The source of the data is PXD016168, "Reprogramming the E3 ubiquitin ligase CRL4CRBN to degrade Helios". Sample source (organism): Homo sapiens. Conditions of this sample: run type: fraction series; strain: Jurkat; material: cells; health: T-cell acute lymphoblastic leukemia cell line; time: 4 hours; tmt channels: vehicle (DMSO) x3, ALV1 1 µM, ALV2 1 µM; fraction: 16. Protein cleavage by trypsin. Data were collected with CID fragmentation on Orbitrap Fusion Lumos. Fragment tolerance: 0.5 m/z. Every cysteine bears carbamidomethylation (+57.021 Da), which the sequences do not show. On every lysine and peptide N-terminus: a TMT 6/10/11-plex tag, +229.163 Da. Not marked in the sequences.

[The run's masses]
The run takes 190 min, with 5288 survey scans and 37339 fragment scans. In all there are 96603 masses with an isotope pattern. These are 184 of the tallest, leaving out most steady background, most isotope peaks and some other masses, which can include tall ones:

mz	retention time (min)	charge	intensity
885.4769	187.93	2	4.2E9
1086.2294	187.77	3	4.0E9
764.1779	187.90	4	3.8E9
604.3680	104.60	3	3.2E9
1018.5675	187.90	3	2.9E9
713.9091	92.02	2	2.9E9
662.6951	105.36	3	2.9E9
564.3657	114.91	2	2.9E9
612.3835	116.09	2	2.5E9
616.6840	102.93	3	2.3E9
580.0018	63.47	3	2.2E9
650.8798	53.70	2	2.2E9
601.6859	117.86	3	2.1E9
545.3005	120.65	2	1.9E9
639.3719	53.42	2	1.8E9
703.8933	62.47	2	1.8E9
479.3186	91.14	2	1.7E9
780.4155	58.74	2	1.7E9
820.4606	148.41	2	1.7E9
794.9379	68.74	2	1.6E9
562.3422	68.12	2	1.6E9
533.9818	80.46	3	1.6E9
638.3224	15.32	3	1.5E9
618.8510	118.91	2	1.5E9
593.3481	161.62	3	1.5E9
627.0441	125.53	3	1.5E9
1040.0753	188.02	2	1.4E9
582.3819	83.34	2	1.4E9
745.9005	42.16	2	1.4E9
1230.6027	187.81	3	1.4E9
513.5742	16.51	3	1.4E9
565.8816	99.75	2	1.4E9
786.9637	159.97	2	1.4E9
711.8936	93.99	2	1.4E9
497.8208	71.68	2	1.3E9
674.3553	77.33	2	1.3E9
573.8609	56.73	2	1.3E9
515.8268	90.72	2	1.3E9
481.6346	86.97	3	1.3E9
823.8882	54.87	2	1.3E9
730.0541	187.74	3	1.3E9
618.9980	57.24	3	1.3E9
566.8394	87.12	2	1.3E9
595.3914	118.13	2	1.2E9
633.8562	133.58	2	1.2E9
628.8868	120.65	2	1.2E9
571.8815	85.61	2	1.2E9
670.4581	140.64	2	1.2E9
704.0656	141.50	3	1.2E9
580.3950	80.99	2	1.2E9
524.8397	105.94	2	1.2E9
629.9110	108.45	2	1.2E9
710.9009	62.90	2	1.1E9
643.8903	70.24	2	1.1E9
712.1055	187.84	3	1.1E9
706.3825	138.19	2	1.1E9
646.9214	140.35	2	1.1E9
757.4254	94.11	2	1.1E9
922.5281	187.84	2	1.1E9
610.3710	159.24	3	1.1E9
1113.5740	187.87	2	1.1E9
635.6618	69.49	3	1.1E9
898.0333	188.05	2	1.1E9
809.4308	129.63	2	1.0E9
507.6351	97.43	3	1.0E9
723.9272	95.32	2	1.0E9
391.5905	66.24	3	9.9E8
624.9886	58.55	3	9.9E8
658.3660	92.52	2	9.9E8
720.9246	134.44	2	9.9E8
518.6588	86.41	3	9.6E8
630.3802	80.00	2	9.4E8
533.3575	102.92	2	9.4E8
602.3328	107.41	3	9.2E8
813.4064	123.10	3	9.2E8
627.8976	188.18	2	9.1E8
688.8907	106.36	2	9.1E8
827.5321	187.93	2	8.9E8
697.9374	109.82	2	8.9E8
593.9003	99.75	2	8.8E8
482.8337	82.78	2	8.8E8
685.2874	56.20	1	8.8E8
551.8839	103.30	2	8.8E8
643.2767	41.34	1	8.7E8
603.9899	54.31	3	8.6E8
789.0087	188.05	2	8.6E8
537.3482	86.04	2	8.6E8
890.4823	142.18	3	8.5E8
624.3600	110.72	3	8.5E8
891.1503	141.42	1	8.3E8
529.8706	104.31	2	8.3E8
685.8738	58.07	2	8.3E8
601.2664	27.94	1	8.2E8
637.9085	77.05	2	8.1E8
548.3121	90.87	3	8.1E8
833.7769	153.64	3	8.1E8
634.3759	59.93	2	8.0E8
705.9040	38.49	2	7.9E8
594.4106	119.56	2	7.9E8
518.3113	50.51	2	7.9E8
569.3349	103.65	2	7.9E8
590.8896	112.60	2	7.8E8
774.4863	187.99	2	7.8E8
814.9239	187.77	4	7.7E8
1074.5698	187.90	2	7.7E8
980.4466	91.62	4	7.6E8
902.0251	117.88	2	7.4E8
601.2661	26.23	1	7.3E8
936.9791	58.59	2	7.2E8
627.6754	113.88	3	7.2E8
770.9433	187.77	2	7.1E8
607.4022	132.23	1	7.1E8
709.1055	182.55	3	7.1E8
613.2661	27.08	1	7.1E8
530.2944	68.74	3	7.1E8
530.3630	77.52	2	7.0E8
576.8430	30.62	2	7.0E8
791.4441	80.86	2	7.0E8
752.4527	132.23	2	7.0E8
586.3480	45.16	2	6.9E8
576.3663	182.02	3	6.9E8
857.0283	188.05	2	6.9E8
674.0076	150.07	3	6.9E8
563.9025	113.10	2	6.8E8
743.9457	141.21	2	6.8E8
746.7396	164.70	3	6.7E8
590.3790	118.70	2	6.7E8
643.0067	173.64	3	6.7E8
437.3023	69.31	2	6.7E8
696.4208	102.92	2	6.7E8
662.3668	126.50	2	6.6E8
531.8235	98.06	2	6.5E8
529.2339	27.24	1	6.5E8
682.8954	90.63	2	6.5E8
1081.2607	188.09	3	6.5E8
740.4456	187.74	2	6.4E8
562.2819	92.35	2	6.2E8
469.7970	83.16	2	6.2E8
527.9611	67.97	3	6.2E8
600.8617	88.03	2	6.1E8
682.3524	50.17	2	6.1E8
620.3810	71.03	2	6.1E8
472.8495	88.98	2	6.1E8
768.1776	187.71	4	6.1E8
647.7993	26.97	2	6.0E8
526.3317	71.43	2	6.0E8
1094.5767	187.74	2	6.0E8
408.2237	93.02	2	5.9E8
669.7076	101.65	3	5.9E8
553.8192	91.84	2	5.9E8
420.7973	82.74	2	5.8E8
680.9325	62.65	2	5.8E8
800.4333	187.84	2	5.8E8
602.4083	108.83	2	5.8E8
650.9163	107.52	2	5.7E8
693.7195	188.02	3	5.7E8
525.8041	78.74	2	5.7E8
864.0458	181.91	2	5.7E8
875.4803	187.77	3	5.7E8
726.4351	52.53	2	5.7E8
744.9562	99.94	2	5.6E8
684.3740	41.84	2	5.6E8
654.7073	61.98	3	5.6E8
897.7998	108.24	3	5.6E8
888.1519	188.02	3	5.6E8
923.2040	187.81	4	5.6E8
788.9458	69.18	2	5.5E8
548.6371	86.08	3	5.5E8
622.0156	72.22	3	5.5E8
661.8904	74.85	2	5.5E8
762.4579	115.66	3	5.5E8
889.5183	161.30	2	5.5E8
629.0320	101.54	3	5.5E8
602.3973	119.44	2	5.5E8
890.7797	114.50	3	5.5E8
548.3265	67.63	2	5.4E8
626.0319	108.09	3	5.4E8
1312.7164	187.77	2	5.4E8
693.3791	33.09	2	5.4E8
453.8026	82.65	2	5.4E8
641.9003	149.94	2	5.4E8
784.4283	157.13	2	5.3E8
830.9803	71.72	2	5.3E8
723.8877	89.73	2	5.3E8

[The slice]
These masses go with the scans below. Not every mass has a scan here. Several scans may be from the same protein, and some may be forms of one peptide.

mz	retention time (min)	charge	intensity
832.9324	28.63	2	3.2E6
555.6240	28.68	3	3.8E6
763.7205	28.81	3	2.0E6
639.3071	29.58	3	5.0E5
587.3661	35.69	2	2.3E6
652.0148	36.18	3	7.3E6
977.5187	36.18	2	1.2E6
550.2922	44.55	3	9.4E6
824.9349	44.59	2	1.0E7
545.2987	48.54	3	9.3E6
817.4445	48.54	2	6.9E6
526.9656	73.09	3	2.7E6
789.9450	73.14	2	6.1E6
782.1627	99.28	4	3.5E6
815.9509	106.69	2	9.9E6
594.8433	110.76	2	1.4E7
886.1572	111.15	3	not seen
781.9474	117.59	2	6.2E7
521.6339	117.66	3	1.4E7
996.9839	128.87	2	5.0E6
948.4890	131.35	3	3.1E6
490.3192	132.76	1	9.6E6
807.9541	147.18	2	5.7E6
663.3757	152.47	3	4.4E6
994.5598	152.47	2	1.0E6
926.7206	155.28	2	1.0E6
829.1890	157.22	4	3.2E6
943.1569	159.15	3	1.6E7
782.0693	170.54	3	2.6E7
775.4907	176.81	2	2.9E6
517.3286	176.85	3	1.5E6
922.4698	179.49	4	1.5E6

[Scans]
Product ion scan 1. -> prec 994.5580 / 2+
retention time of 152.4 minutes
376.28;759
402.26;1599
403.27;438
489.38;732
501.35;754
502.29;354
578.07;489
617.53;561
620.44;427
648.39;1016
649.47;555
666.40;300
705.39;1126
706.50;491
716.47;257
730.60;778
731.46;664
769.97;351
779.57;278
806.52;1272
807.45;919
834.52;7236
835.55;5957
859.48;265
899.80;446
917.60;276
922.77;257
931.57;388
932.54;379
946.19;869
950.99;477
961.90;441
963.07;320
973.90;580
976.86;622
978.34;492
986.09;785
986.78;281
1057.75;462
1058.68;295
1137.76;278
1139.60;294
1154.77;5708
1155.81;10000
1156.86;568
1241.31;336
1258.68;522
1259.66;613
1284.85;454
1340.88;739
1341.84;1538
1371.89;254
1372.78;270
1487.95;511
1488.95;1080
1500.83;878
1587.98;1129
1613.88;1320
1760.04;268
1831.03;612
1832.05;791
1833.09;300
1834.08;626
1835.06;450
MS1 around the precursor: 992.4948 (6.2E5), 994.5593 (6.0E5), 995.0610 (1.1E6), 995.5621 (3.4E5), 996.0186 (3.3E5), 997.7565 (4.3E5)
Fragment ions:
- y1+ +K, 376.28
- y2+ +I, 489.38
- y3+ +Q, 617.53
- y4+ +L, 730.60
- y5+ +E, 859.48
- y7+ +PT, 1057.75
- y8+ +P, 1154.77
- y8++, 578.07
- y10+ +GE, 1340.88
- y11+ +F, 1487.95
- b2+ +GN[Deamidated], 402.26
- b3+ +V, 501.35
- b4+ +F, 648.39
- b5+ +G, 705.39
- b6+ +E, 834.52
- b7+ +P, 931.57
- b10+ +PTE, 1258.68
- b11+ +L, 1371.89
- y8-NH3+, 1137.76
- a4+, 620.44
- a6+, 806.52
- b2+ isotope, 403.27
- b4+ isotope, 649.47
- b5+ isotope, 706.50
- y7+ isotope, 1058.68
- b11+ isotope, 1372.78
Ranking: {"GN[Deamidated]VFGEPPTELQIK": "98%"}
Source protein: Centrosome and spindle pole-associated protein 1 (CSPP1, Q1MSJ5)

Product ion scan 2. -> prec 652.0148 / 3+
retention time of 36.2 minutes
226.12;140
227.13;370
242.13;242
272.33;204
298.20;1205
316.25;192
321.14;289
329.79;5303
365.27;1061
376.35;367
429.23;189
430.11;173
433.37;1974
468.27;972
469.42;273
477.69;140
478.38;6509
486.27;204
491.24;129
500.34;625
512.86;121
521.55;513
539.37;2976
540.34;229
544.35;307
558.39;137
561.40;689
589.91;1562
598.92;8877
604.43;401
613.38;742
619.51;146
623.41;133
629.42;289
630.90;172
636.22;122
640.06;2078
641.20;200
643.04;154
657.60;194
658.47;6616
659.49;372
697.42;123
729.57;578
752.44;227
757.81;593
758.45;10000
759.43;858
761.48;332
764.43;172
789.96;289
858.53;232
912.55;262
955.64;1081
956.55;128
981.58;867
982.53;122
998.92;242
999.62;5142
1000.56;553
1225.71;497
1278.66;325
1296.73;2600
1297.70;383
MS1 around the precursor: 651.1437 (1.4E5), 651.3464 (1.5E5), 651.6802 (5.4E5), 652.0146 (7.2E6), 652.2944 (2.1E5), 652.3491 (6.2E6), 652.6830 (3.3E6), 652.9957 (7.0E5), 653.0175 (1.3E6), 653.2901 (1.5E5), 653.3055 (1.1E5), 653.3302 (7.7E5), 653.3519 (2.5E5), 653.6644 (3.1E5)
Fragment ions:
- y1+ +K, 376.35
- y2+ +G, 433.37
- y3+ +Q, 561.40
- y4+ +P, 658.47
- y4++, 329.79
- y5+ +A, 729.57
- y5++, 365.27
- y6+ +E, 858.53
- y7+ +P, 955.64
- y7++, 478.38
- y10++ +PGS, 598.92
- b3+ +VND, 558.39
- b4+ +A, 629.42
- b5+ +E, 758.45
- b7+ +PG, 912.55
- b8+ +S, 999.62
- b8++, 500.34
- b10+ +PE, 1225.71
- b10++, 613.38
- b11+ +A, 1296.73
- b13++ +PQ, 761.48
- b14++ +G, 789.96
- y3-NH3+, 544.35
- y10-H2O++, 589.91
- b8-H2O+, 981.58
- b10-H2O++, 604.43
- b11-H2O+, 1278.66
- b11-H2O++, 640.06
- b13-H2O++, 752.44
- y4+ isotope, 659.49
- b5+ isotope, 759.43
- y7+ isotope, 956.55
- b8+ isotope, 1000.56
- b11+ isotope, 1297.70
Ranking: {"VNDAEPGSPEAPQGK": "99%"}
Source protein: ATP-dependent RNA helicase DDX51 (DDX51, Q8N8A6)

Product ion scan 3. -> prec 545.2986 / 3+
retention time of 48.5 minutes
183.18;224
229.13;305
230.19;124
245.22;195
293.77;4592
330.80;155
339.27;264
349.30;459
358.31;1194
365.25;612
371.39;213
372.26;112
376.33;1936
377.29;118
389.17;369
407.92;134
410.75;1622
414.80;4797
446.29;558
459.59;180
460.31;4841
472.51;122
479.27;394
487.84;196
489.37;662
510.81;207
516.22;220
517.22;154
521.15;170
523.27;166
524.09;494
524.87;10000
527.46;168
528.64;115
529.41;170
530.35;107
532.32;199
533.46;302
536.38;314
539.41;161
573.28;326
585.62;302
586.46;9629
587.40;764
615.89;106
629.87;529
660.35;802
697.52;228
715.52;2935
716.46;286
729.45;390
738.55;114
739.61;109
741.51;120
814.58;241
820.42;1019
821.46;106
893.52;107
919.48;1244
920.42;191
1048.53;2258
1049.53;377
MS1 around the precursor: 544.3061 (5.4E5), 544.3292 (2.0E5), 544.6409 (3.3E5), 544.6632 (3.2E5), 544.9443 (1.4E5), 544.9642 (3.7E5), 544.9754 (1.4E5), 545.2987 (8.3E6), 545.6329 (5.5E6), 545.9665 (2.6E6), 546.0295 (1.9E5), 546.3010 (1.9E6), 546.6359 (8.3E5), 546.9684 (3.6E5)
Fragment ions:
- y1+ +K, 376.33
- y2+ +I, 489.37
- y3+ +P, 586.46
- y3++, 293.77
- y4+ +E, 715.52
- y5+ +V, 814.58
- b4+, 660.35
- b5+ +C, 820.42
- b5++, 410.75
- b6+ +V, 919.48
- b6++, 460.31
- b7+ +E, 1048.53
- b7++, 524.87
- b8++ +P, 573.28
- b9++ +I, 629.87
- y4-H2O+, 697.52
- y1-H2O+ or y4++, 358.31
- y1+ isotope, 377.29
- y3+ isotope, 587.40
- y4+ isotope, 716.46
- b5+ isotope, 821.46
- b6+ isotope, 920.42
- b7+ isotope, 1049.53
Ranking: {"AACQCVEPIK": "99%"}
Source protein: Ribonucleases P/MRP protein subunit POP1 (POP1, Q99575)

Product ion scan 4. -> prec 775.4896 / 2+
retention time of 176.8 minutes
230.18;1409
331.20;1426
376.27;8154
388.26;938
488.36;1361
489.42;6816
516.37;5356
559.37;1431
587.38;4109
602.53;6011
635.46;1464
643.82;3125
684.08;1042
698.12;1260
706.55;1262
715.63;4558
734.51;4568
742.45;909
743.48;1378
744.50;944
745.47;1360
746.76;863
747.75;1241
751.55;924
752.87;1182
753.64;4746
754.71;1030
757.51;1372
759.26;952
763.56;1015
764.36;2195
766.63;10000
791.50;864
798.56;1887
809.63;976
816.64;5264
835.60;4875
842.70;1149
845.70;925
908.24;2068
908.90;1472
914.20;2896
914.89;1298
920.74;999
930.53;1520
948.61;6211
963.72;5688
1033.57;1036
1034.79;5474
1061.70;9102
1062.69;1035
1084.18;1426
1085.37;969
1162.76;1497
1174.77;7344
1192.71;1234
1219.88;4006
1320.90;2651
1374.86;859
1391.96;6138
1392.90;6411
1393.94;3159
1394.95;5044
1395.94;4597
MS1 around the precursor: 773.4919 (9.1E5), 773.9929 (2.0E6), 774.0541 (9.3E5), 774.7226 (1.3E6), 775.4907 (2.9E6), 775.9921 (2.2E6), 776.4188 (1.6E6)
Fragment ions:
- y1+ +K, 376.27
- y2+ +L, 489.42
- y3+ +L, 602.53
- y4+ +L, 715.63
- y5+ +T, 816.64
- y6+ +F, 963.72
- y7+ +A, 1034.79
- y8+ +Q, 1162.76
- y9+ +G, 1219.88
- b1+ +T, 331.20
- b2+ +G, 388.26
- b3+ +Q, 516.37
- b4+ +A, 587.38
- b5+ +F, 734.51
- b6+ +T, 835.60
- b7+ +L, 948.61
- b8+ +L, 1061.70
- b9+ +L, 1174.77
- b7-H2O+, 930.53
- a3+, 488.36
- a4+, 559.37
- prec-H2O++, 766.63
- b8+ isotope, 1062.69
Ranking: {"TGQAFTLLLK": "99%"}
Source protein: ATP-dependent RNA helicase DDX51 (DDX51, Q8N8A6)

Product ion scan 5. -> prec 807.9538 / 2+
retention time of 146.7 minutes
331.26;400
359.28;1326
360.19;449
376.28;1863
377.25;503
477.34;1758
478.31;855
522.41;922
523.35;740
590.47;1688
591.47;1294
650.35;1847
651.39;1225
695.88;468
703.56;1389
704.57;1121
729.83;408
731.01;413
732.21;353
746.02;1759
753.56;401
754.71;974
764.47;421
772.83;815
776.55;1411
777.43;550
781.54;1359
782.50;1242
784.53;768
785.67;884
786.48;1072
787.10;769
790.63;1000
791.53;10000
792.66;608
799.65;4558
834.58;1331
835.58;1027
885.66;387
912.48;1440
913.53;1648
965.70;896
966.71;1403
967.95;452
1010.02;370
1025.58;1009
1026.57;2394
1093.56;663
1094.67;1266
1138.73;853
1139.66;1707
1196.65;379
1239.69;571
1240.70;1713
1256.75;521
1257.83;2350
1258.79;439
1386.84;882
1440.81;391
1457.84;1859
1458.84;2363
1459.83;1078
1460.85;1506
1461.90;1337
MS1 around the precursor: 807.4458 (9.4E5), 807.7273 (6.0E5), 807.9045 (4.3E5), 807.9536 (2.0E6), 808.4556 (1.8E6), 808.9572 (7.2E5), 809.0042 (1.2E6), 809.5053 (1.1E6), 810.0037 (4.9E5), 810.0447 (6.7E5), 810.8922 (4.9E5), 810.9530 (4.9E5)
Fragment ions:
- y1+ +K, 376.28
- y2+ +T, 477.34
- y3+ +L, 590.47
- y4+ +L, 703.56
- y5+ +M, 834.58
- y6+ +M, 965.70
- y7+ +Q, 1093.56
- y8+ +Y, 1256.75
- b1+ +E, 359.28
- b2+ +Y, 522.41
- b3+ +Q, 650.35
- b4+ +M, 781.54
- b5+ +M, 912.48
- b6+ +L, 1025.58
- b7+ +L, 1138.73
- b4-NH3+, 764.47
- a1+, 331.26
- b1+ isotope, 360.19
- y1+ isotope, 377.25
Ranking: {"EYQMMLLTK": "99%"}
Source protein: Arginine/serine-rich protein PNISR (PNISR, Q8TF01)

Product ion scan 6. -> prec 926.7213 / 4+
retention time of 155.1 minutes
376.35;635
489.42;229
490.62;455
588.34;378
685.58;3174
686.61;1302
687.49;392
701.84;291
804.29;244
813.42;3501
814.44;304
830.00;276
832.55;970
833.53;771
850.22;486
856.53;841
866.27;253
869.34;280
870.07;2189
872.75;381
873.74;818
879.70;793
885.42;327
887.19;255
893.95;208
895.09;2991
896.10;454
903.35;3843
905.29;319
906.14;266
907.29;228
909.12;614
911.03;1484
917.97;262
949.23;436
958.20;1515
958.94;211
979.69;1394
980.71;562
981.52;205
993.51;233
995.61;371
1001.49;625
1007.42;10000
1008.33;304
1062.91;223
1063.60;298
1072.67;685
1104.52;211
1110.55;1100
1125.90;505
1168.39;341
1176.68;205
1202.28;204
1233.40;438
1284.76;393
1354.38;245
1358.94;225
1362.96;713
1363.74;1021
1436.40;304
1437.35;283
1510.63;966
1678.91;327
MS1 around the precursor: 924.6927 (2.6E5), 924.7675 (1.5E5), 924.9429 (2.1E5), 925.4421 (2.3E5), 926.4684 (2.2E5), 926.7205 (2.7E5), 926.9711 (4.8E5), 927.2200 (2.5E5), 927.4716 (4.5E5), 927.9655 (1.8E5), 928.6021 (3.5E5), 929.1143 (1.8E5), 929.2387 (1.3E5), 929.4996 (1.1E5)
Fragment ions:
- y1+ +K, 376.35
- y2+ +L, 489.42
- y4+ +PV, 685.58
- y5+ +M[Oxidation], 832.55
- y6+ +F, 979.69
- b10+, 1363.74
- b20++, 1233.40
- b21+++ +T, 856.53
- b23++ +SA, 1362.96
- b24++ +F, 1436.40
- b24+++, 958.20
- y4+ isotope, 686.61
- y6+ isotope, 980.71
Ranking: {"NYSEGLTMHTHIVSTSNFSETSAFM[Oxidation]PVLK at M+1": "98%"}
Source protein: Protein transport protein Sec31A (SEC31A, O94979)

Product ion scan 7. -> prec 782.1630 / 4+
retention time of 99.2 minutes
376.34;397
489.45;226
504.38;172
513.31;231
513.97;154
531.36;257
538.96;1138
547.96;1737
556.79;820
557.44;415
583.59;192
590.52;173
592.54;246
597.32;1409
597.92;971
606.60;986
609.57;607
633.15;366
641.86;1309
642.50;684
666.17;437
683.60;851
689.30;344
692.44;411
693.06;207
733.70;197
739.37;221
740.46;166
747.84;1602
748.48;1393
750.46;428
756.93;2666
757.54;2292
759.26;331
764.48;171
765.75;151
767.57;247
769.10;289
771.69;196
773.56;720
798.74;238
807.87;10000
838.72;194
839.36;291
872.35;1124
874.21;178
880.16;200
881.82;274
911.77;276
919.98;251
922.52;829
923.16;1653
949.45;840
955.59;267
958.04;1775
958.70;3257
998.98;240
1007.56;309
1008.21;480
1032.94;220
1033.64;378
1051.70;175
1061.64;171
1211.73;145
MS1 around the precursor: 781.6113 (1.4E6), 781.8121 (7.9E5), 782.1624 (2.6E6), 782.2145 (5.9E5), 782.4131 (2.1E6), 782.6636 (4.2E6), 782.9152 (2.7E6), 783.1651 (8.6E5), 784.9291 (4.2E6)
Fragment ions:
- y1+ +K, 376.34
- y2+ +L, 489.45
- y8++, 531.36
- y12++, 807.87
- y12+++, 538.96
- y13++ +E, 872.35
- y14++ +T, 922.52
- y15++ +A, 958.04
- b5+, 767.57
- b8++ +GSN, 513.31
- b9++ +S, 556.79
- b10++ +V, 606.60
- b11++ +A, 641.86
- b12++ +T, 692.44
- b13++ +E, 756.93
- b17++, 1032.94
- b13-H2O++, 747.84
Ranking: {"HIGDDGSNSVATEPWLRPGTSETLK": "99%"}
Source protein: Centrosome and spindle pole-associated protein 1 (CSPP1, Q1MSJ5)

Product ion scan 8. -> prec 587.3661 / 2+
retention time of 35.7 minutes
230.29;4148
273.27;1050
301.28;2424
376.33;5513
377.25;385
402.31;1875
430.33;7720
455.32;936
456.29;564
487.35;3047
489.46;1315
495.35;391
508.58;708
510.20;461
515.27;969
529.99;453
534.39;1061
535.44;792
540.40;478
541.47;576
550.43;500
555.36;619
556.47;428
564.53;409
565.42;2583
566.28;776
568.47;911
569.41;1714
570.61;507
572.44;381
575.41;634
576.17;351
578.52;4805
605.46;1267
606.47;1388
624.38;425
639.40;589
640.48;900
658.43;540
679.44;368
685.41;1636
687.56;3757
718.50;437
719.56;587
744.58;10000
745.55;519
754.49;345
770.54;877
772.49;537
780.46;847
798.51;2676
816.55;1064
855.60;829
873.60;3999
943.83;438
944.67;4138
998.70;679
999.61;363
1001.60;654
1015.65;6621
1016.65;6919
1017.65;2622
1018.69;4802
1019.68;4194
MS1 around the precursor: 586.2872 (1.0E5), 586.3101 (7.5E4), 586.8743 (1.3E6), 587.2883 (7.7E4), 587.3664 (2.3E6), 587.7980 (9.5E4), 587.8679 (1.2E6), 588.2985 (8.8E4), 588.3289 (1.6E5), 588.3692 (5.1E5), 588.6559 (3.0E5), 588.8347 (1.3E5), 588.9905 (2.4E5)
Fragment ions:
- y1+ +K, 376.33
- y2+ +I, 489.46
- y4+ +PT, 687.56
- y5+ +G, 744.58
- y6+ +E, 873.60
- b1+ +A, 301.28
- b2+ +E, 430.33
- b3+ +G, 487.35
- b5+ +PT, 685.41
- b6+ +I, 798.51
- y3-H2O+, 572.44
- y6-H2O+, 855.60
- b6-H2O+, 780.46
- a1+, 273.27
- a2+, 402.31
- a6+, 770.54
- prec-H2O++, 578.52
- y1+ isotope, 377.25
- y5+ isotope, 745.55
Ranking: {"AEGPTIK": "65%", "other": "35%"}
Source protein: TRAF3-interacting JNK-activating modulator (TRAF3IP3, Q9Y228), if the peptide is right

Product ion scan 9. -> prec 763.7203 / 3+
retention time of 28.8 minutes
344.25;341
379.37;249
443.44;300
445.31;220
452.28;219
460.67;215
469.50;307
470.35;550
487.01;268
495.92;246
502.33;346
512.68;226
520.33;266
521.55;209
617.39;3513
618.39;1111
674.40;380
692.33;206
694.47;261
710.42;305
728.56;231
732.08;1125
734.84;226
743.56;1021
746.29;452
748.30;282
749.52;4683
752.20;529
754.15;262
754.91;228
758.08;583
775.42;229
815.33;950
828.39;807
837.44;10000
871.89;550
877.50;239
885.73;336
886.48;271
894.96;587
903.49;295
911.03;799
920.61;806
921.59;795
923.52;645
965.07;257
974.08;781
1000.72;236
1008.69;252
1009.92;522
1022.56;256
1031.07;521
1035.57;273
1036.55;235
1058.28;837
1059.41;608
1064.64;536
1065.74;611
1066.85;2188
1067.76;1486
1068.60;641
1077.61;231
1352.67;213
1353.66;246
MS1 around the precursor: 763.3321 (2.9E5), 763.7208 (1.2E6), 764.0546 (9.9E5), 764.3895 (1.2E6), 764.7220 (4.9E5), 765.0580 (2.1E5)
Fragment ions:
- y4+, 470.35
- b1+ +N, 344.25
- b2+ +T, 445.31
- b3+ +G, 502.33
- b4+ +N[Deamidated], 617.39
- b5+ +G, 674.40
- b6+ +T, 775.42
- b7+ +Q, 903.49
- b9+ +SS, 1077.61
- b12+ +MGS, 1352.67
- b19++, 1058.28
- y6-NH3+, 710.42
- y8-NH3+, 920.61
- y16-NH3++ or y16-H2O++, 828.39
- b4+ isotope, 618.39
Ranking: {"NTGN[Deamidated]GTQSSMGSPLTRPTPR": "98%"}
Source protein: CLIP-associating protein 2 (CLASP2, O75122)

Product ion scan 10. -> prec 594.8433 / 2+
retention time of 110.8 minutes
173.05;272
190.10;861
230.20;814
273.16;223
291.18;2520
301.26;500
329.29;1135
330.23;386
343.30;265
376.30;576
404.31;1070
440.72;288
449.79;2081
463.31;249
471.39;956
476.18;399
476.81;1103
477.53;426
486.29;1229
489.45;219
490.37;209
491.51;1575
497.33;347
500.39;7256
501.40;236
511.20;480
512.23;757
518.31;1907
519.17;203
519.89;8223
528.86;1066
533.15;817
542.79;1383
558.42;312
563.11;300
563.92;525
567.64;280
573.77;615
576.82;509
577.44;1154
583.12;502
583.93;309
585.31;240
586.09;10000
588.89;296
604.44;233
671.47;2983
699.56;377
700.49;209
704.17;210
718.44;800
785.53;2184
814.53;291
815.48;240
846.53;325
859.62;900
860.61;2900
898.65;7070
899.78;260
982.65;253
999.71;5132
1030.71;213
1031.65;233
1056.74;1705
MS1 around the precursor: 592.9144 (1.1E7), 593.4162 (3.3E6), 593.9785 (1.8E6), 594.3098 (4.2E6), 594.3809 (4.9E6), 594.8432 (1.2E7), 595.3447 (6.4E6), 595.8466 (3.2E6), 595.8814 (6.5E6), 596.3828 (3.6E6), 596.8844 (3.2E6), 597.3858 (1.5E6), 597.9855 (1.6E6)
Fragment ions:
- y2+ +GN, 190.10
- y3+ +T, 291.18
- y4+ +L, 404.31
- y5+ +N, 518.31
- y7+ +SL, 718.44
- y8+ +Q, 846.53
- b1+ +L, 343.30
- b2+ +Q, 471.39
- b3+ +S, 558.42
- b4+ +L, 671.47
- b5+ +N, 785.53
- b6+ +L, 898.65
- b7+ +T, 999.71
- b8+ +G, 1056.74
- y2-NH3+, 173.05
- y3-H2O+, 273.16
- b7-NH3+, 982.65
- prec-H2O++, 586.09
- y5+ isotope, 519.17
- b6+ isotope, 899.78
Ranking: {"LQSLNLTGN": "99%"}
Source protein: Leucine-rich repeat-containing protein 47 (LRRC47, Q8N1G4)

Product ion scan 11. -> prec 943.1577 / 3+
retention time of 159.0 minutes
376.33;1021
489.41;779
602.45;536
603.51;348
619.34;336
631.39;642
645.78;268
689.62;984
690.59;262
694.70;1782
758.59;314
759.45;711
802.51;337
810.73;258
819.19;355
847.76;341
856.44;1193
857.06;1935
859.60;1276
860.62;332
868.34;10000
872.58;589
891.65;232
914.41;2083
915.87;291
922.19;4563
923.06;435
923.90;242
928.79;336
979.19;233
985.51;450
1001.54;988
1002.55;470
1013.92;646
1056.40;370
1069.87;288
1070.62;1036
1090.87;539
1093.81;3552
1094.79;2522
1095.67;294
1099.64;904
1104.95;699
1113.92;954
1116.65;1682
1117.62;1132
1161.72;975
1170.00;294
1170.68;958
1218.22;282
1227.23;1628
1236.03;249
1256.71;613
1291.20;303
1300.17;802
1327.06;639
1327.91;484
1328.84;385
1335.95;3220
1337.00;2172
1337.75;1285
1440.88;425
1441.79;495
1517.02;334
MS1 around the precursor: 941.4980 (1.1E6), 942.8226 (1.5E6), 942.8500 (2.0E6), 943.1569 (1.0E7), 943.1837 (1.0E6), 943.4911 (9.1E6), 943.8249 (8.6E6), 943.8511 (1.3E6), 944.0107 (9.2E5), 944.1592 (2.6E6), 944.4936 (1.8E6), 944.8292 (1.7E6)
Fragment ions:
- y1+ +K, 376.33
- y2+ +I, 489.41
- y3+ +L, 602.45
- y4+ +S, 689.62
- y5+ +L, 802.51
- y6+ +G, 859.60
- y8+ +FS, 1093.81
- y11+ +TMD, 1440.88
- y13++ +RD, 856.44
- y14++ +D, 914.41
- b4+, 631.39
- b5+ +Q, 759.45
- b6+ +I, 872.58
- b7+ +E, 1001.54
- b8+ +D, 1116.65
- b10++ +RD, 694.70
- b13++ +TMD, 868.34
- b18++, 1113.92
- b19++ +L, 1170.00
- y4+ isotope, 690.59
- y6+ isotope, 860.62
- b7+ isotope, 1002.55
- y8+ isotope, 1094.79
- b8+ isotope, 1117.62
Ranking: {"SGQEQIEDRDTMDFSGLSLIK": "99%"}
Source protein: Huntingtin-interacting protein 1-related protein (HIP1R, O75146)

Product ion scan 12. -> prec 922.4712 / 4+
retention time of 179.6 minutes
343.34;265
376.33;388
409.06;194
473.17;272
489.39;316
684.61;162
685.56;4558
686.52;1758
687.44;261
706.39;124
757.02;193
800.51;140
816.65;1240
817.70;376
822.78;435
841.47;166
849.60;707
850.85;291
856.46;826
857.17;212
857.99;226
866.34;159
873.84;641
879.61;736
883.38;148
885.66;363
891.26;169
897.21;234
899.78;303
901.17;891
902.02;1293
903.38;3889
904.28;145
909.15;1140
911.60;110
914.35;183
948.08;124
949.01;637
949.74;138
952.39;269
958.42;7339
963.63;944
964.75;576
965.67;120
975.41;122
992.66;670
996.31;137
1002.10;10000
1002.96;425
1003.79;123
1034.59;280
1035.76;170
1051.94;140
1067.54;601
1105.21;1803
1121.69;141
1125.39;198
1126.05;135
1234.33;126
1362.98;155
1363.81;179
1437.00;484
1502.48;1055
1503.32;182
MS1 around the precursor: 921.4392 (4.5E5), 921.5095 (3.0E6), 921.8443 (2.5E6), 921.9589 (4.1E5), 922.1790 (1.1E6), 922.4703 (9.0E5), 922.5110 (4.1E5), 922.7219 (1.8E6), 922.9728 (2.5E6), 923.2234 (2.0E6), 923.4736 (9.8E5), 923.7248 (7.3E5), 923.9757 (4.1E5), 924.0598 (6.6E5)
Fragment ions:
- y1+ +K, 376.33
- y4+ +PVL, 685.56
- y4++, 343.34
- y5+ +M, 816.65
- y6+ +F, 963.63
- y7+ +A, 1034.59
- b13++, 857.17
- b21+++, 856.46
- b23+++ +SA, 909.15
- y4+ isotope, 686.52
- y5+ isotope, 817.70
- y6+ isotope, 964.75
- y7+ isotope, 1035.76
Ranking: {"NYSEGLTMHTHIVSTSNFSETSAFMPVLK": "90%"}
Source protein: Protein transport protein Sec31A (SEC31A, O94979)

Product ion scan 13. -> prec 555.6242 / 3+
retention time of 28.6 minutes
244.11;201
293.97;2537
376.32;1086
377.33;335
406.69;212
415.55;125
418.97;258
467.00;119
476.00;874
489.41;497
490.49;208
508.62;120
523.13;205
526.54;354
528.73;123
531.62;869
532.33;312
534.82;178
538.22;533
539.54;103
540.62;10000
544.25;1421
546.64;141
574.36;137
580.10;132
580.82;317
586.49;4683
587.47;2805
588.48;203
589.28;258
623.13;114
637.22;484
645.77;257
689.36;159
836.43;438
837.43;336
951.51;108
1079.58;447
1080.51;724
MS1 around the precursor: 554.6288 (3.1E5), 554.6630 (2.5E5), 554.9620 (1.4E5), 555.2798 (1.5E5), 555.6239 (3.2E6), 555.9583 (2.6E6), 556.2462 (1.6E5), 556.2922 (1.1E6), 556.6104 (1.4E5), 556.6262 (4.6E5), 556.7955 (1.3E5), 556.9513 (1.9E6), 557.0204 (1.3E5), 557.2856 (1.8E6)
Fragment ions:
- y1+ +K, 376.32
- y2+ +L, 489.41
- y3+ +P, 586.49
- y3++, 293.97
- b3+ +SQE, 574.36
- b4+ +D, 689.36
- b5+ +M[Oxidation], 836.43
- b5++, 418.97
- b6++ +N, 476.00
- b7+ +E, 1079.58
- b7++, 540.62
- b7-H2O++, 531.62
- y1+ isotope, 377.33
- y2+ isotope, 490.49
Ranking: {"SQEDM[Oxidation]NEPLK": "99%"}
Source protein: CLIP-associating protein 2 (CLASP2, O75122)

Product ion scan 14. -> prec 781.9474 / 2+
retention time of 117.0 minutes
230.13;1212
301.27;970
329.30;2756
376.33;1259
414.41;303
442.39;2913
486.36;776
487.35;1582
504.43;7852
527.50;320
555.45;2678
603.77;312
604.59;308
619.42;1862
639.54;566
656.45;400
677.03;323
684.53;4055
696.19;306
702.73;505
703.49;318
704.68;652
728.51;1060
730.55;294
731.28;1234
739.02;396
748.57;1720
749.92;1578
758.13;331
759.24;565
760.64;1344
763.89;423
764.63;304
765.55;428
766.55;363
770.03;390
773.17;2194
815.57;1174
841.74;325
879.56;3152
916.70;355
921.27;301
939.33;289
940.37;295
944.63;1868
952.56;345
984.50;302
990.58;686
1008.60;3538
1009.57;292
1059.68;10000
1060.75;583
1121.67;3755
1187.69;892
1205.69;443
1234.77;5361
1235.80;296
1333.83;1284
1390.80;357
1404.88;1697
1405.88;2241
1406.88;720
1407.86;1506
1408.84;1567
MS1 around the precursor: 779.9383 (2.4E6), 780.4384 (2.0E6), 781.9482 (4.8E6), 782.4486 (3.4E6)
Fragment ions:
- y1+ +K, 376.33
- y2+ +Q, 504.43
- y3+ +D, 619.42
- y4+ +E, 748.57
- y5+ +M, 879.56
- y6+ +E, 1008.60
- y7+ +L, 1121.67
- y8+ +L, 1234.77
- b1+ +V, 329.30
- b2+ +L, 442.39
- b3+ +L, 555.45
- b4+ +E, 684.53
- b5+ +M, 815.57
- b6+ +E, 944.63
- b7+ +D, 1059.68
- b8+ +Q, 1187.69
- y2-H2O+, 486.36
- y2-NH3+, 487.35
- y4-H2O+, 730.55
- y6-H2O+, 990.58
- a1+, 301.27
- a2+, 414.41
- a3+, 527.50
- a4+, 656.45
- a6+, 916.70
- prec-H2O++, 773.17
- y6+ isotope, 1009.57
- b7+ isotope, 1060.75
- y8+ isotope, 1235.80
Ranking: {"VLLEMEDQK": "99%"}
Source protein: TRAF3-interacting JNK-activating modulator (TRAF3IP3, Q9Y228)

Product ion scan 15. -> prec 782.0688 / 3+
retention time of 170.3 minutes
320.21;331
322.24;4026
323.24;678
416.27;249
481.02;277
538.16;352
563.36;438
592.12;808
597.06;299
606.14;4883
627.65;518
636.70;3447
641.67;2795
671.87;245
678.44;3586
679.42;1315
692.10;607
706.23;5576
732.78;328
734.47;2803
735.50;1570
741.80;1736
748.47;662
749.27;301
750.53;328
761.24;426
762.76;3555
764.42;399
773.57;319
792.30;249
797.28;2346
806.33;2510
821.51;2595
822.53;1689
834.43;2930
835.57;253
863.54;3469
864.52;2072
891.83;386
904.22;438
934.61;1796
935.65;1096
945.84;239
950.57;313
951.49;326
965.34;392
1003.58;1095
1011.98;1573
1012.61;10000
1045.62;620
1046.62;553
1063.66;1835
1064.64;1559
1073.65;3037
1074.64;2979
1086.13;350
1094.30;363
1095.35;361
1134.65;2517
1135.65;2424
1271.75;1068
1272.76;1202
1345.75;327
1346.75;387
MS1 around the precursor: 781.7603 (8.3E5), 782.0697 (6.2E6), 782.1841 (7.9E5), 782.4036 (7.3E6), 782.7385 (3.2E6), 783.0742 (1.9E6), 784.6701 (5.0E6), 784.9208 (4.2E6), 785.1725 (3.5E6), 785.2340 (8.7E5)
Fragment ions:
- y2+ +FR, 322.24
- y6+, 734.47
- y7+ +S, 821.51
- y8+ +L, 934.61
- y9+ +E, 1063.66
- y10+ +A, 1134.65
- y11+ +H, 1271.75
- y11++, 636.70
- y13++ +PI, 741.80
- y16++ +N[Deamidated]GQ, 891.83
- y17++ +F, 965.34
- b1+ +W, 416.27
- b2+ +F, 563.36
- b3+ +N[Deamidated], 678.44
- b5+ +GQ, 863.54
- b7+ +PI, 1073.65
- b8++ +H, 606.14
- b9++ +A, 641.67
- b10++ +E, 706.23
- b11++ +L, 762.76
- b12++ +S, 806.33
- b14++ +PV, 904.22
- b16++ +TD, 1011.98
- b3+ isotope, 679.42
- y7+ isotope, 822.53
- b5+ isotope, 864.52
- y8+ isotope, 935.65
- y9+ isotope, 1064.64
Ranking: {"WFN[Deamidated]GQPIHAELSPVTDFR": "99%"}
Source protein: Splicing factor U2AF 35 kDa subunit (U2AF1, Q01081)

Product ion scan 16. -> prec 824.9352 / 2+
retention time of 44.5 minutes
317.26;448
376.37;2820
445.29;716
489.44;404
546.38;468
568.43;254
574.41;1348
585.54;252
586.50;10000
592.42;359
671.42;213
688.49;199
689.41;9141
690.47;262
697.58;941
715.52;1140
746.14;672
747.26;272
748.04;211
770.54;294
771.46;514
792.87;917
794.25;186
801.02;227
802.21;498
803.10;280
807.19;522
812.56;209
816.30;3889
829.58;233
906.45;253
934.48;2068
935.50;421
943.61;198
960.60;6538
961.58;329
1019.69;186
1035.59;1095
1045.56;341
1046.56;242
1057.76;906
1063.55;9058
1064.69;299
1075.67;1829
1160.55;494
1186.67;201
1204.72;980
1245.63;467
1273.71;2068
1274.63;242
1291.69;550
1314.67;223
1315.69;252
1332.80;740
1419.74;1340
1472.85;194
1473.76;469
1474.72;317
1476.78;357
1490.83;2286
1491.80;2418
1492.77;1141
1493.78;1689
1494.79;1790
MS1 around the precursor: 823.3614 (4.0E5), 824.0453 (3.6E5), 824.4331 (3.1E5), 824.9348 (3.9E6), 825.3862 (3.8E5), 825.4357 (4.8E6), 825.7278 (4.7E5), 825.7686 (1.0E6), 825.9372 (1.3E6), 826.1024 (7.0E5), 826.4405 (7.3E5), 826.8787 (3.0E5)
Compared with scan 13, the neutral mass is about 15.99 Da lighter. The peaks in common include that scan's b3+, b4+, y1+, y2+ and y3+. Moved by the same mass: that scan's b7+ to 1063.55.
Fragment ions:
- y1+ +K, 376.37
- y2+ +L, 489.44
- y3+ +P, 586.50
- y4+ +E, 715.52
- y5+ +N, 829.58
- y6+ +M, 960.60
- y7+ +D, 1075.67
- y8+ +E, 1204.72
- y9+ +Q, 1332.80
- b1+ +S, 317.26
- b2+ +Q, 445.29
- b3+ +E, 574.41
- b4+ +D, 689.41
- b6+ +MN, 934.48
- b7+ +E, 1063.55
- b8+ +P, 1160.55
- b9+ +L, 1273.71
- y3-H2O+, 568.43
- y4-H2O+, 697.58
- y5-NH3+, 812.56
- y6-NH3+, 943.61
- y8-H2O+, 1186.67
- y9-H2O+, 1314.67
- y9-NH3+, 1315.69
- b4-H2O+, 671.42
- b7-H2O+, 1045.56
- a3+, 546.38
- a6+, 906.45
- a7+, 1035.59
- a9+, 1245.63
- prec-H2O++, 816.30
- b4+ isotope, 690.47
- b6+ isotope, 935.50
- y6+ isotope, 961.58
- b7+ isotope, 1064.69
- b9+ isotope, 1274.63
Ranking: {"SQEDMNEPLK": "99%"}
Source protein: CLIP-associating protein 2 (CLASP2, O75122)

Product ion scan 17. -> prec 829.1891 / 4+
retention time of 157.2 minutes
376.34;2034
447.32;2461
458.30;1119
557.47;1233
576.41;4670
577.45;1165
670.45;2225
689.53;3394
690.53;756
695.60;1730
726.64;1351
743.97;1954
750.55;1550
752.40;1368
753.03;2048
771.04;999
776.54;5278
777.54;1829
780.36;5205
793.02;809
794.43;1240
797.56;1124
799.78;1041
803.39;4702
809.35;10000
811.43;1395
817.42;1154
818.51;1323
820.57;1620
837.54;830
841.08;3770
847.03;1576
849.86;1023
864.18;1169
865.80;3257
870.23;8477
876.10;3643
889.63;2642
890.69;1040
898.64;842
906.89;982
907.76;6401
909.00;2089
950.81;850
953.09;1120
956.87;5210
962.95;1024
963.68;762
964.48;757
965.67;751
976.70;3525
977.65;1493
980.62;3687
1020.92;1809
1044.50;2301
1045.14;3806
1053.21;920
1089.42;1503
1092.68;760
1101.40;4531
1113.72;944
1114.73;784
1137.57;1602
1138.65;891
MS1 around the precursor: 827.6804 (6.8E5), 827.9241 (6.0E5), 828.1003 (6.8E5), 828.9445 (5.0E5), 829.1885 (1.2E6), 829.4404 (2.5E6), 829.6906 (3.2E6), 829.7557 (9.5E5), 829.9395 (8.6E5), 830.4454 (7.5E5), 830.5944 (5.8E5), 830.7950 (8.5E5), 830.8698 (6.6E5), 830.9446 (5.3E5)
Fragment ions:
- y1+ +K, 376.34
- y2+ +A, 447.32
- y3+ +E, 576.41
- y4+ +I, 689.53
- y5+ +S, 776.54
- y6+ +L, 889.63
- y7+ +S, 976.70
- y8+ +H, 1113.72
- y8++, 557.47
- y12++, 793.02
- y16++, 1020.92
- y17++ +H, 1089.42
- b2+ +LD, 458.30
- b5+ +YES, 837.54
- b8+ +QTA, 1137.57
- b10++ +HD, 695.60
- b11++ +N, 752.40
- b13++ +LL, 865.80
- b15++ +TE, 980.62
- b16++ +Q, 1044.50
- b17++ +I, 1101.40
- b18+++ +H, 780.36
- b21+++ +SLS, 876.10
- b23+++ +IE, 956.87
- b4+ or y18+++, 750.55
- b12++ or b19+++, 809.35
- y3+ isotope, 577.45
- y4+ isotope, 690.53
- y5+ isotope, 777.54
- y6+ isotope, 890.69
- y7+ isotope, 977.65
- y8+ isotope, 1114.73
- b8+ isotope, 1138.65
Ranking: {"LDYESQTAHDNLLTEQIHSLSIEAK": "99%"}
Source protein: Golgin subfamily B member 1 (GOLGB1, Q14789)

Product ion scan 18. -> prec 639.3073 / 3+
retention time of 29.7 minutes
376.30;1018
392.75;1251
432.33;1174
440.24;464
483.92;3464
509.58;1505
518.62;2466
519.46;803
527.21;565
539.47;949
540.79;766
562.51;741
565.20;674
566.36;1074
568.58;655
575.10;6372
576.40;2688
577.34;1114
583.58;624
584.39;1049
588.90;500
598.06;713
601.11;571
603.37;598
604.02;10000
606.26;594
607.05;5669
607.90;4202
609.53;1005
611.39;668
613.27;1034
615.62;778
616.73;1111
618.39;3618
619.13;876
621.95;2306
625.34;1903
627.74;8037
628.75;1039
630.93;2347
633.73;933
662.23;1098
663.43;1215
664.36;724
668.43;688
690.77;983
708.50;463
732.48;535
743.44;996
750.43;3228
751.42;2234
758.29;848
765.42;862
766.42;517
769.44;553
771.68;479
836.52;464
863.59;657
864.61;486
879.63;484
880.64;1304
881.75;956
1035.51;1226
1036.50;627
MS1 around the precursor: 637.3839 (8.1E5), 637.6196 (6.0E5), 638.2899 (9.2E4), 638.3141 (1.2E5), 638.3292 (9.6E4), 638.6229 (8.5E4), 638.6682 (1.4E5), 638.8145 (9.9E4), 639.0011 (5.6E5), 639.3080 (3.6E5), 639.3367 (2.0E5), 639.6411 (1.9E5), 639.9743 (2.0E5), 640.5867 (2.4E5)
Fragment ions:
- y4+, 432.33
- y6+ +GS, 576.40
- y7+ +S, 663.43
- y8+ +S, 750.43
- y9+ +I, 863.59
- b3+ +EQM, 618.39
- b4+ +M[Oxidation], 765.42
- b6++ +NS, 483.92
- b9++ +SIS, 627.74
- y8-H2O+, 732.48
- b7-H2O+, 1035.51
- b8-H2O++, 575.10
- y6+ isotope, 577.34
- b4+ isotope, 766.42
Ranking: {"EQMM[Oxidation]NSSISSGSGSLR": "75%", "EQM[Oxidation]MNSSISSGSGSLR": "15%"}
The site of the modification is ambiguous.
Source protein: Disks large homolog 1 (DLG1, Q12959)

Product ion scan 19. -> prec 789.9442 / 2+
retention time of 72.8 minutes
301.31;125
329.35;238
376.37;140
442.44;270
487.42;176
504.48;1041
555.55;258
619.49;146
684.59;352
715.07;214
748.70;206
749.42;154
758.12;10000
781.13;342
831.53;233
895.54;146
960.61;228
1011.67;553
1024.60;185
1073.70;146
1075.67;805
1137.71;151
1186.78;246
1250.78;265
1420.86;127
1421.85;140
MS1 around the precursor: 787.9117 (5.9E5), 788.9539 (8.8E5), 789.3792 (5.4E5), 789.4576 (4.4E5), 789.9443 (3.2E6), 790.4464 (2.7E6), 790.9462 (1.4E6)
Against scan 14, this peptide measures about 15.99 Da heavier. Shared peaks include that scan's b1+, b2+, b3+, b4+, y1+, y2+, y3+ and y4+. Moved by the same mass: that scan's b5+ to 831.53, b6+ to 960.61, b7+ to 1075.67, y5+ to 895.54, y6+ to 1024.60.
Fragment ions:
- y1+ +K, 376.37
- y2+ +Q, 504.48
- y3+ +D, 619.49
- y4+ +E, 748.70
- y5+ +M[Oxidation], 895.54
- y6+ +E, 1024.60
- y7+ +L, 1137.71
- y8+ +L, 1250.78
- b1+ +V, 329.35
- b2+ +L, 442.44
- b3+ +L, 555.55
- b4+ +E, 684.59
- b5+ +M[Oxidation], 831.53
- b6+ +E, 960.61
- b7+ +D, 1075.67
- y2-NH3+, 487.42
- b8-NH3+, 1186.78
- a1+, 301.31
- prec-H2O++, 781.13
Ranking: {"VLLEM[Oxidation]EDQK": "99%"}
Source protein: TRAF3-interacting JNK-activating modulator (TRAF3IP3, Q9Y228)

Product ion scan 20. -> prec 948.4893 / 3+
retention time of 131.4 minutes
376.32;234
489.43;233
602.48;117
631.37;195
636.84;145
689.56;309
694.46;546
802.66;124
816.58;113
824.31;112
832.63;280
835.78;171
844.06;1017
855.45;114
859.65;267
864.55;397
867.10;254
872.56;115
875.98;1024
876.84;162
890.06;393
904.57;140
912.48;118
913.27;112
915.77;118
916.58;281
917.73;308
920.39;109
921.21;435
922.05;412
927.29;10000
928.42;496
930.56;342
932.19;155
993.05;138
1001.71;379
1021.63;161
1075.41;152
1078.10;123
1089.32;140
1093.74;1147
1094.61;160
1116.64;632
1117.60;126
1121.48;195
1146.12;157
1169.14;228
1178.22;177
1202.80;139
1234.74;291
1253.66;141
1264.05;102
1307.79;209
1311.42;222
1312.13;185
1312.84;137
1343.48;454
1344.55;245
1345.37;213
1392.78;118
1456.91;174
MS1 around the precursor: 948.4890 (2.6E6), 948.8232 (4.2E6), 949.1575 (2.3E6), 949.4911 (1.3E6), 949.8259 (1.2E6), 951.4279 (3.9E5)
Compared with scan 11, this peptide measures about 15.99 Da heavier. Recurring here: that scan's b7+, b8+, b10++, y1+, y2+, y4+, y6+ and y8+. Shifted by that mass, divided by the ion's charge: that scan's b13++ to 875.98, y13++ to 864.55.
Fragment ions:
- y1+ +K, 376.32
- y2+ +I, 489.43
- y4+ +SL, 689.56
- y6+ +GL, 859.65
- y8+ +FS, 1093.74
- y13++, 864.55
- b7+, 1001.71
- b8+ +D, 1116.64
- b10++ +RD, 694.46
- b13++ +TM[Oxidation]D, 875.98
- b20++, 1234.74
- b13-H2O++, 867.10
- b19-H2O++, 1169.14
- y8+ isotope, 1094.61
- b8+ isotope, 1117.60
Ranking: {"SGQEQIEDRDTM[Oxidation]DFSGLSLIK": "99%"}
Source protein: Huntingtin-interacting protein 1-related protein (HIP1R, O75146)

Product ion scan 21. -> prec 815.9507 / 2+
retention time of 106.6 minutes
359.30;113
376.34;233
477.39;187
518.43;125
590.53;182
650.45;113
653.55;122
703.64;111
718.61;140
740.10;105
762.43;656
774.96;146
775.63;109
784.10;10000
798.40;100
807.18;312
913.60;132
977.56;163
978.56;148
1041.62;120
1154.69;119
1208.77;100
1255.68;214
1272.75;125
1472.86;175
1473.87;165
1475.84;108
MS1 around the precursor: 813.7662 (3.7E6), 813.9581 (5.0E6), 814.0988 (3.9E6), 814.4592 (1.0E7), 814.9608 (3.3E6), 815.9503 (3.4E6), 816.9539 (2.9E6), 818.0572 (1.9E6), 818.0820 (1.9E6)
Fragment ions:
- y1+ +K, 376.34
- y2+ +T, 477.39
- y3+ +L, 590.53
- b3+ +EYQ, 650.45
- b6+ +MM[Oxidation]L, 1041.62
- b7+ +L, 1154.69
- b8+ +T, 1255.68
- prec-H2O++, 807.18
Ranking: {"EYQMM[Oxidation]LLTK": "45%", "EYQM[Oxidation]MLLTK": "40%"}
The site of the modification is ambiguous.
Source protein: Arginine/serine-rich protein PNISR (PNISR, Q8TF01)

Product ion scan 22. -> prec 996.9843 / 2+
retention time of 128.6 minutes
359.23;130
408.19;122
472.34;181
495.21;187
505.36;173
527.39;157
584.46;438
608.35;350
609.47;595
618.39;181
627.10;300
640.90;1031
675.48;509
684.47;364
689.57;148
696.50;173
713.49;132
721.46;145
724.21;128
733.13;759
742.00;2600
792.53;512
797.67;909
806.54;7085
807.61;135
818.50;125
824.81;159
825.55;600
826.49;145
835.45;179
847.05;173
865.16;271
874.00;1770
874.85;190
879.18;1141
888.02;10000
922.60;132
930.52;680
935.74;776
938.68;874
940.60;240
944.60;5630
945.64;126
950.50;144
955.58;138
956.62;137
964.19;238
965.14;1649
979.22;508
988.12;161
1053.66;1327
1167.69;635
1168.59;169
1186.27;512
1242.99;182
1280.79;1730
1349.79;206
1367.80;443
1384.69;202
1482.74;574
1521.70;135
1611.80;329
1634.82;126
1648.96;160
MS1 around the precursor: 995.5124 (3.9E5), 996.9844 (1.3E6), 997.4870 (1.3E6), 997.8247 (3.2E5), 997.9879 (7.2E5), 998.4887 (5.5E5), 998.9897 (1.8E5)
Fragment ions:
- y8+, 940.60
- y12+, 1384.69
- b3+ +ELH, 609.47
- b5+ +SE, 825.55
- b6+ +L, 938.68
- b7+ +D, 1053.66
- b8+ +N, 1167.69
- b8++, 584.46
- b9+ +L, 1280.79
- b9++, 640.90
- b10+ +S, 1367.80
- b10++, 684.47
- b11+ +D, 1482.74
- b11++, 742.00
- b12+ +E, 1611.80
- b12++, 806.54
- b13++ +Y, 888.02
- b14++ +L, 944.60
- y5-H2O+, 608.35
- b10-H2O+, 1349.79
- b13-H2O++, 879.18
- a5+ or b12-H2O++, 797.67
Ranking: {"ELHSELDNLSDEYLS": "99%"}
Source protein: TRAF3-interacting JNK-activating modulator (TRAF3IP3, Q9Y228)

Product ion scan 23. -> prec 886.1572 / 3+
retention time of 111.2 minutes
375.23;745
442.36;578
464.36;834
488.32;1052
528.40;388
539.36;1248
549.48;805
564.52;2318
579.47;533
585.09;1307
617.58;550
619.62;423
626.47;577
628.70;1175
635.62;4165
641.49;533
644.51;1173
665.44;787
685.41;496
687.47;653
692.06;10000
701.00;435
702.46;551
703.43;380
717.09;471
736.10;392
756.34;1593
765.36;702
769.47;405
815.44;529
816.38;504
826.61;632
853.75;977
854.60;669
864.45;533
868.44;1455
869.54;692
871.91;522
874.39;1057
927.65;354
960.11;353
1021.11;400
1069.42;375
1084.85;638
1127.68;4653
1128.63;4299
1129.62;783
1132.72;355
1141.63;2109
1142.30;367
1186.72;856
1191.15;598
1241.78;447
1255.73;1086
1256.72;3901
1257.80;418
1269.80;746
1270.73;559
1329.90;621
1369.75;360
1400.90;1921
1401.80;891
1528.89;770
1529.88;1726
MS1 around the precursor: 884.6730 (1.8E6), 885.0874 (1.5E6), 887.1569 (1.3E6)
Fragment ions:
- y3+ +VTR, 375.23
- y4+ +I, 488.32
- y6+ +AQ, 687.47
- y7+ +Q, 815.44
- y10+ +PSQ, 1127.68
- y10++, 564.52
- y11+ +Q[Deamidated], 1256.72
- y11++, 628.70
- y12+ +I, 1369.75
- y12++, 685.41
- y13++ +T, 736.10
- b3+ +GLQ, 528.40
- b4+ +L, 641.49
- b6+ +GQ, 826.61
- b7+ +T, 927.65
- b7++, 464.36
- b10+ +STA, 1186.72
- b11++ +T, 644.51
- b12+ +I, 1400.90
- b12++, 701.00
- b13+ +Q[Deamidated], 1529.88
- b18++, 1021.11
- b20++ +QI, 1141.63
- b21++ +V, 1191.15
- b22++ +T, 1241.78
- b11-H2O+, 1269.80
- b11-H2O++, 635.62
- b12-H2O++, 692.06
- b13-H2O++, 756.34
- b20-H2O++, 1132.72
- y11+ isotope, 1257.80
- b12+ isotope, 1401.80
Ranking: {"GLQLGQTSTATIQ[Deamidated]PSQQAQIVTR": "80%", "GLQLGQTSTATIQPSQ[Deamidated]QAQIVTR": "10%", "GLQLGQTSTATIQPSQQ[Deamidated]AQIVTR": "5%"}
The site of the modification is ambiguous.
Source protein: TOX high mobility group box family member 4 (TOX4, O94842)

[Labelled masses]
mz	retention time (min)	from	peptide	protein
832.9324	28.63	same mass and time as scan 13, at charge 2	SQEDM[Oxidation]NEPLK	CLASP2
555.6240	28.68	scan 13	SQEDM[Oxidation]NEPLK	CLASP2
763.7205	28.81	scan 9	NTGN[Deamidated]GTQSSMGSPLTRPTPR	CLASP2
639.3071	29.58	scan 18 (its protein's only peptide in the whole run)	EQMM[Oxidation]NSSISSGSGSLR (site uncertain)	DLG1 (rests on one peptide)
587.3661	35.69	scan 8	AEGPTIK (uncertain)	TRAF3IP3, if the peptide is right
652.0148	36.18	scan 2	VNDAEPGSPEAPQGK	DDX51
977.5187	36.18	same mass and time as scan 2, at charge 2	VNDAEPGSPEAPQGK	DDX51
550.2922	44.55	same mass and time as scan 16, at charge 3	SQEDMNEPLK	CLASP2
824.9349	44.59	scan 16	SQEDMNEPLK	CLASP2
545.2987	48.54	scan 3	AACQCVEPIK	POP1
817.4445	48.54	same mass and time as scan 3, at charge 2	AACQCVEPIK	POP1
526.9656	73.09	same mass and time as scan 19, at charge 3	VLLEM[Oxidation]EDQK	TRAF3IP3
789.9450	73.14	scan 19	VLLEM[Oxidation]EDQK	TRAF3IP3
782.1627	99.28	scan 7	HIGDDGSNSVATEPWLRPGTSETLK	CSPP1
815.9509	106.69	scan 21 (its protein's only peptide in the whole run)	EYQMM[Oxidation]LLTK (site uncertain)	PNISR (rests on one peptide)
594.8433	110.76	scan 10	LQSLNLTGN	LRRC47
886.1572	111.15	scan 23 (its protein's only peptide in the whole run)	GLQLGQTSTATIQ[Deamidated]PSQQAQIVTR (site uncertain)	TOX4 (rests on one peptide)
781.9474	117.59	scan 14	VLLEMEDQK	TRAF3IP3
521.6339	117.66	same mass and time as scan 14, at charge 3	VLLEMEDQK	TRAF3IP3
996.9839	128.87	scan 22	ELHSELDNLSDEYLS	TRAF3IP3
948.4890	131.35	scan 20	SGQEQIEDRDTM[Oxidation]DFSGLSLIK	HIP1R
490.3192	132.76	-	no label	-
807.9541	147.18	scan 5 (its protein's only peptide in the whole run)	EYQMMLLTK	PNISR (rests on one peptide)
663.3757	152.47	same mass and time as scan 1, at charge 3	GN[Deamidated]VFGEPPTELQIK	CSPP1
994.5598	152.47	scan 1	GN[Deamidated]VFGEPPTELQIK	CSPP1
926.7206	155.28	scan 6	NYSEGLTMHTHIVSTSNFSETSAFM[Oxidation]PVLK at M+1	SEC31A
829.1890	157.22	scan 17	LDYESQTAHDNLLTEQIHSLSIEAK	GOLGB1
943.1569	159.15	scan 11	SGQEQIEDRDTMDFSGLSLIK	HIP1R
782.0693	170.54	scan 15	WFN[Deamidated]GQPIHAELSPVTDFR	U2AF1
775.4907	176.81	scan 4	TGQAFTLLLK	DDX51
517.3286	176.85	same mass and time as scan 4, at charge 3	TGQAFTLLLK	DDX51
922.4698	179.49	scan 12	NYSEGLTMHTHIVSTSNFSETSAFMPVLK	SEC31A

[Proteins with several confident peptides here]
- Scans 1 and 7: 2 peptides of Centrosome and spindle pole-associated protein 1 (CSPP1, Q1MSJ5). These scans cover residues 752-765 and 1201-1225 of its 1256 residues.
- Scans 2 and 4: 2 peptides of ATP-dependent RNA helicase DDX51 (DDX51, Q8N8A6). These scans cover residues 76-90 and 602-611 of its 666 residues.
- Scans 9, 13 and 16: 2 peptides of CLIP-associating protein 2 (CLASP2, O75122). These scans cover residues 881-900 and 955-964 of its 1294 residues.
- Scans 14, 19 and 22: 2 peptides of TRAF3-interacting JNK-activating modulator (TRAF3IP3, Q9Y228). These scans cover residues 268-276 and 486-500 of its 551 residues. Scan 8 may belong here too.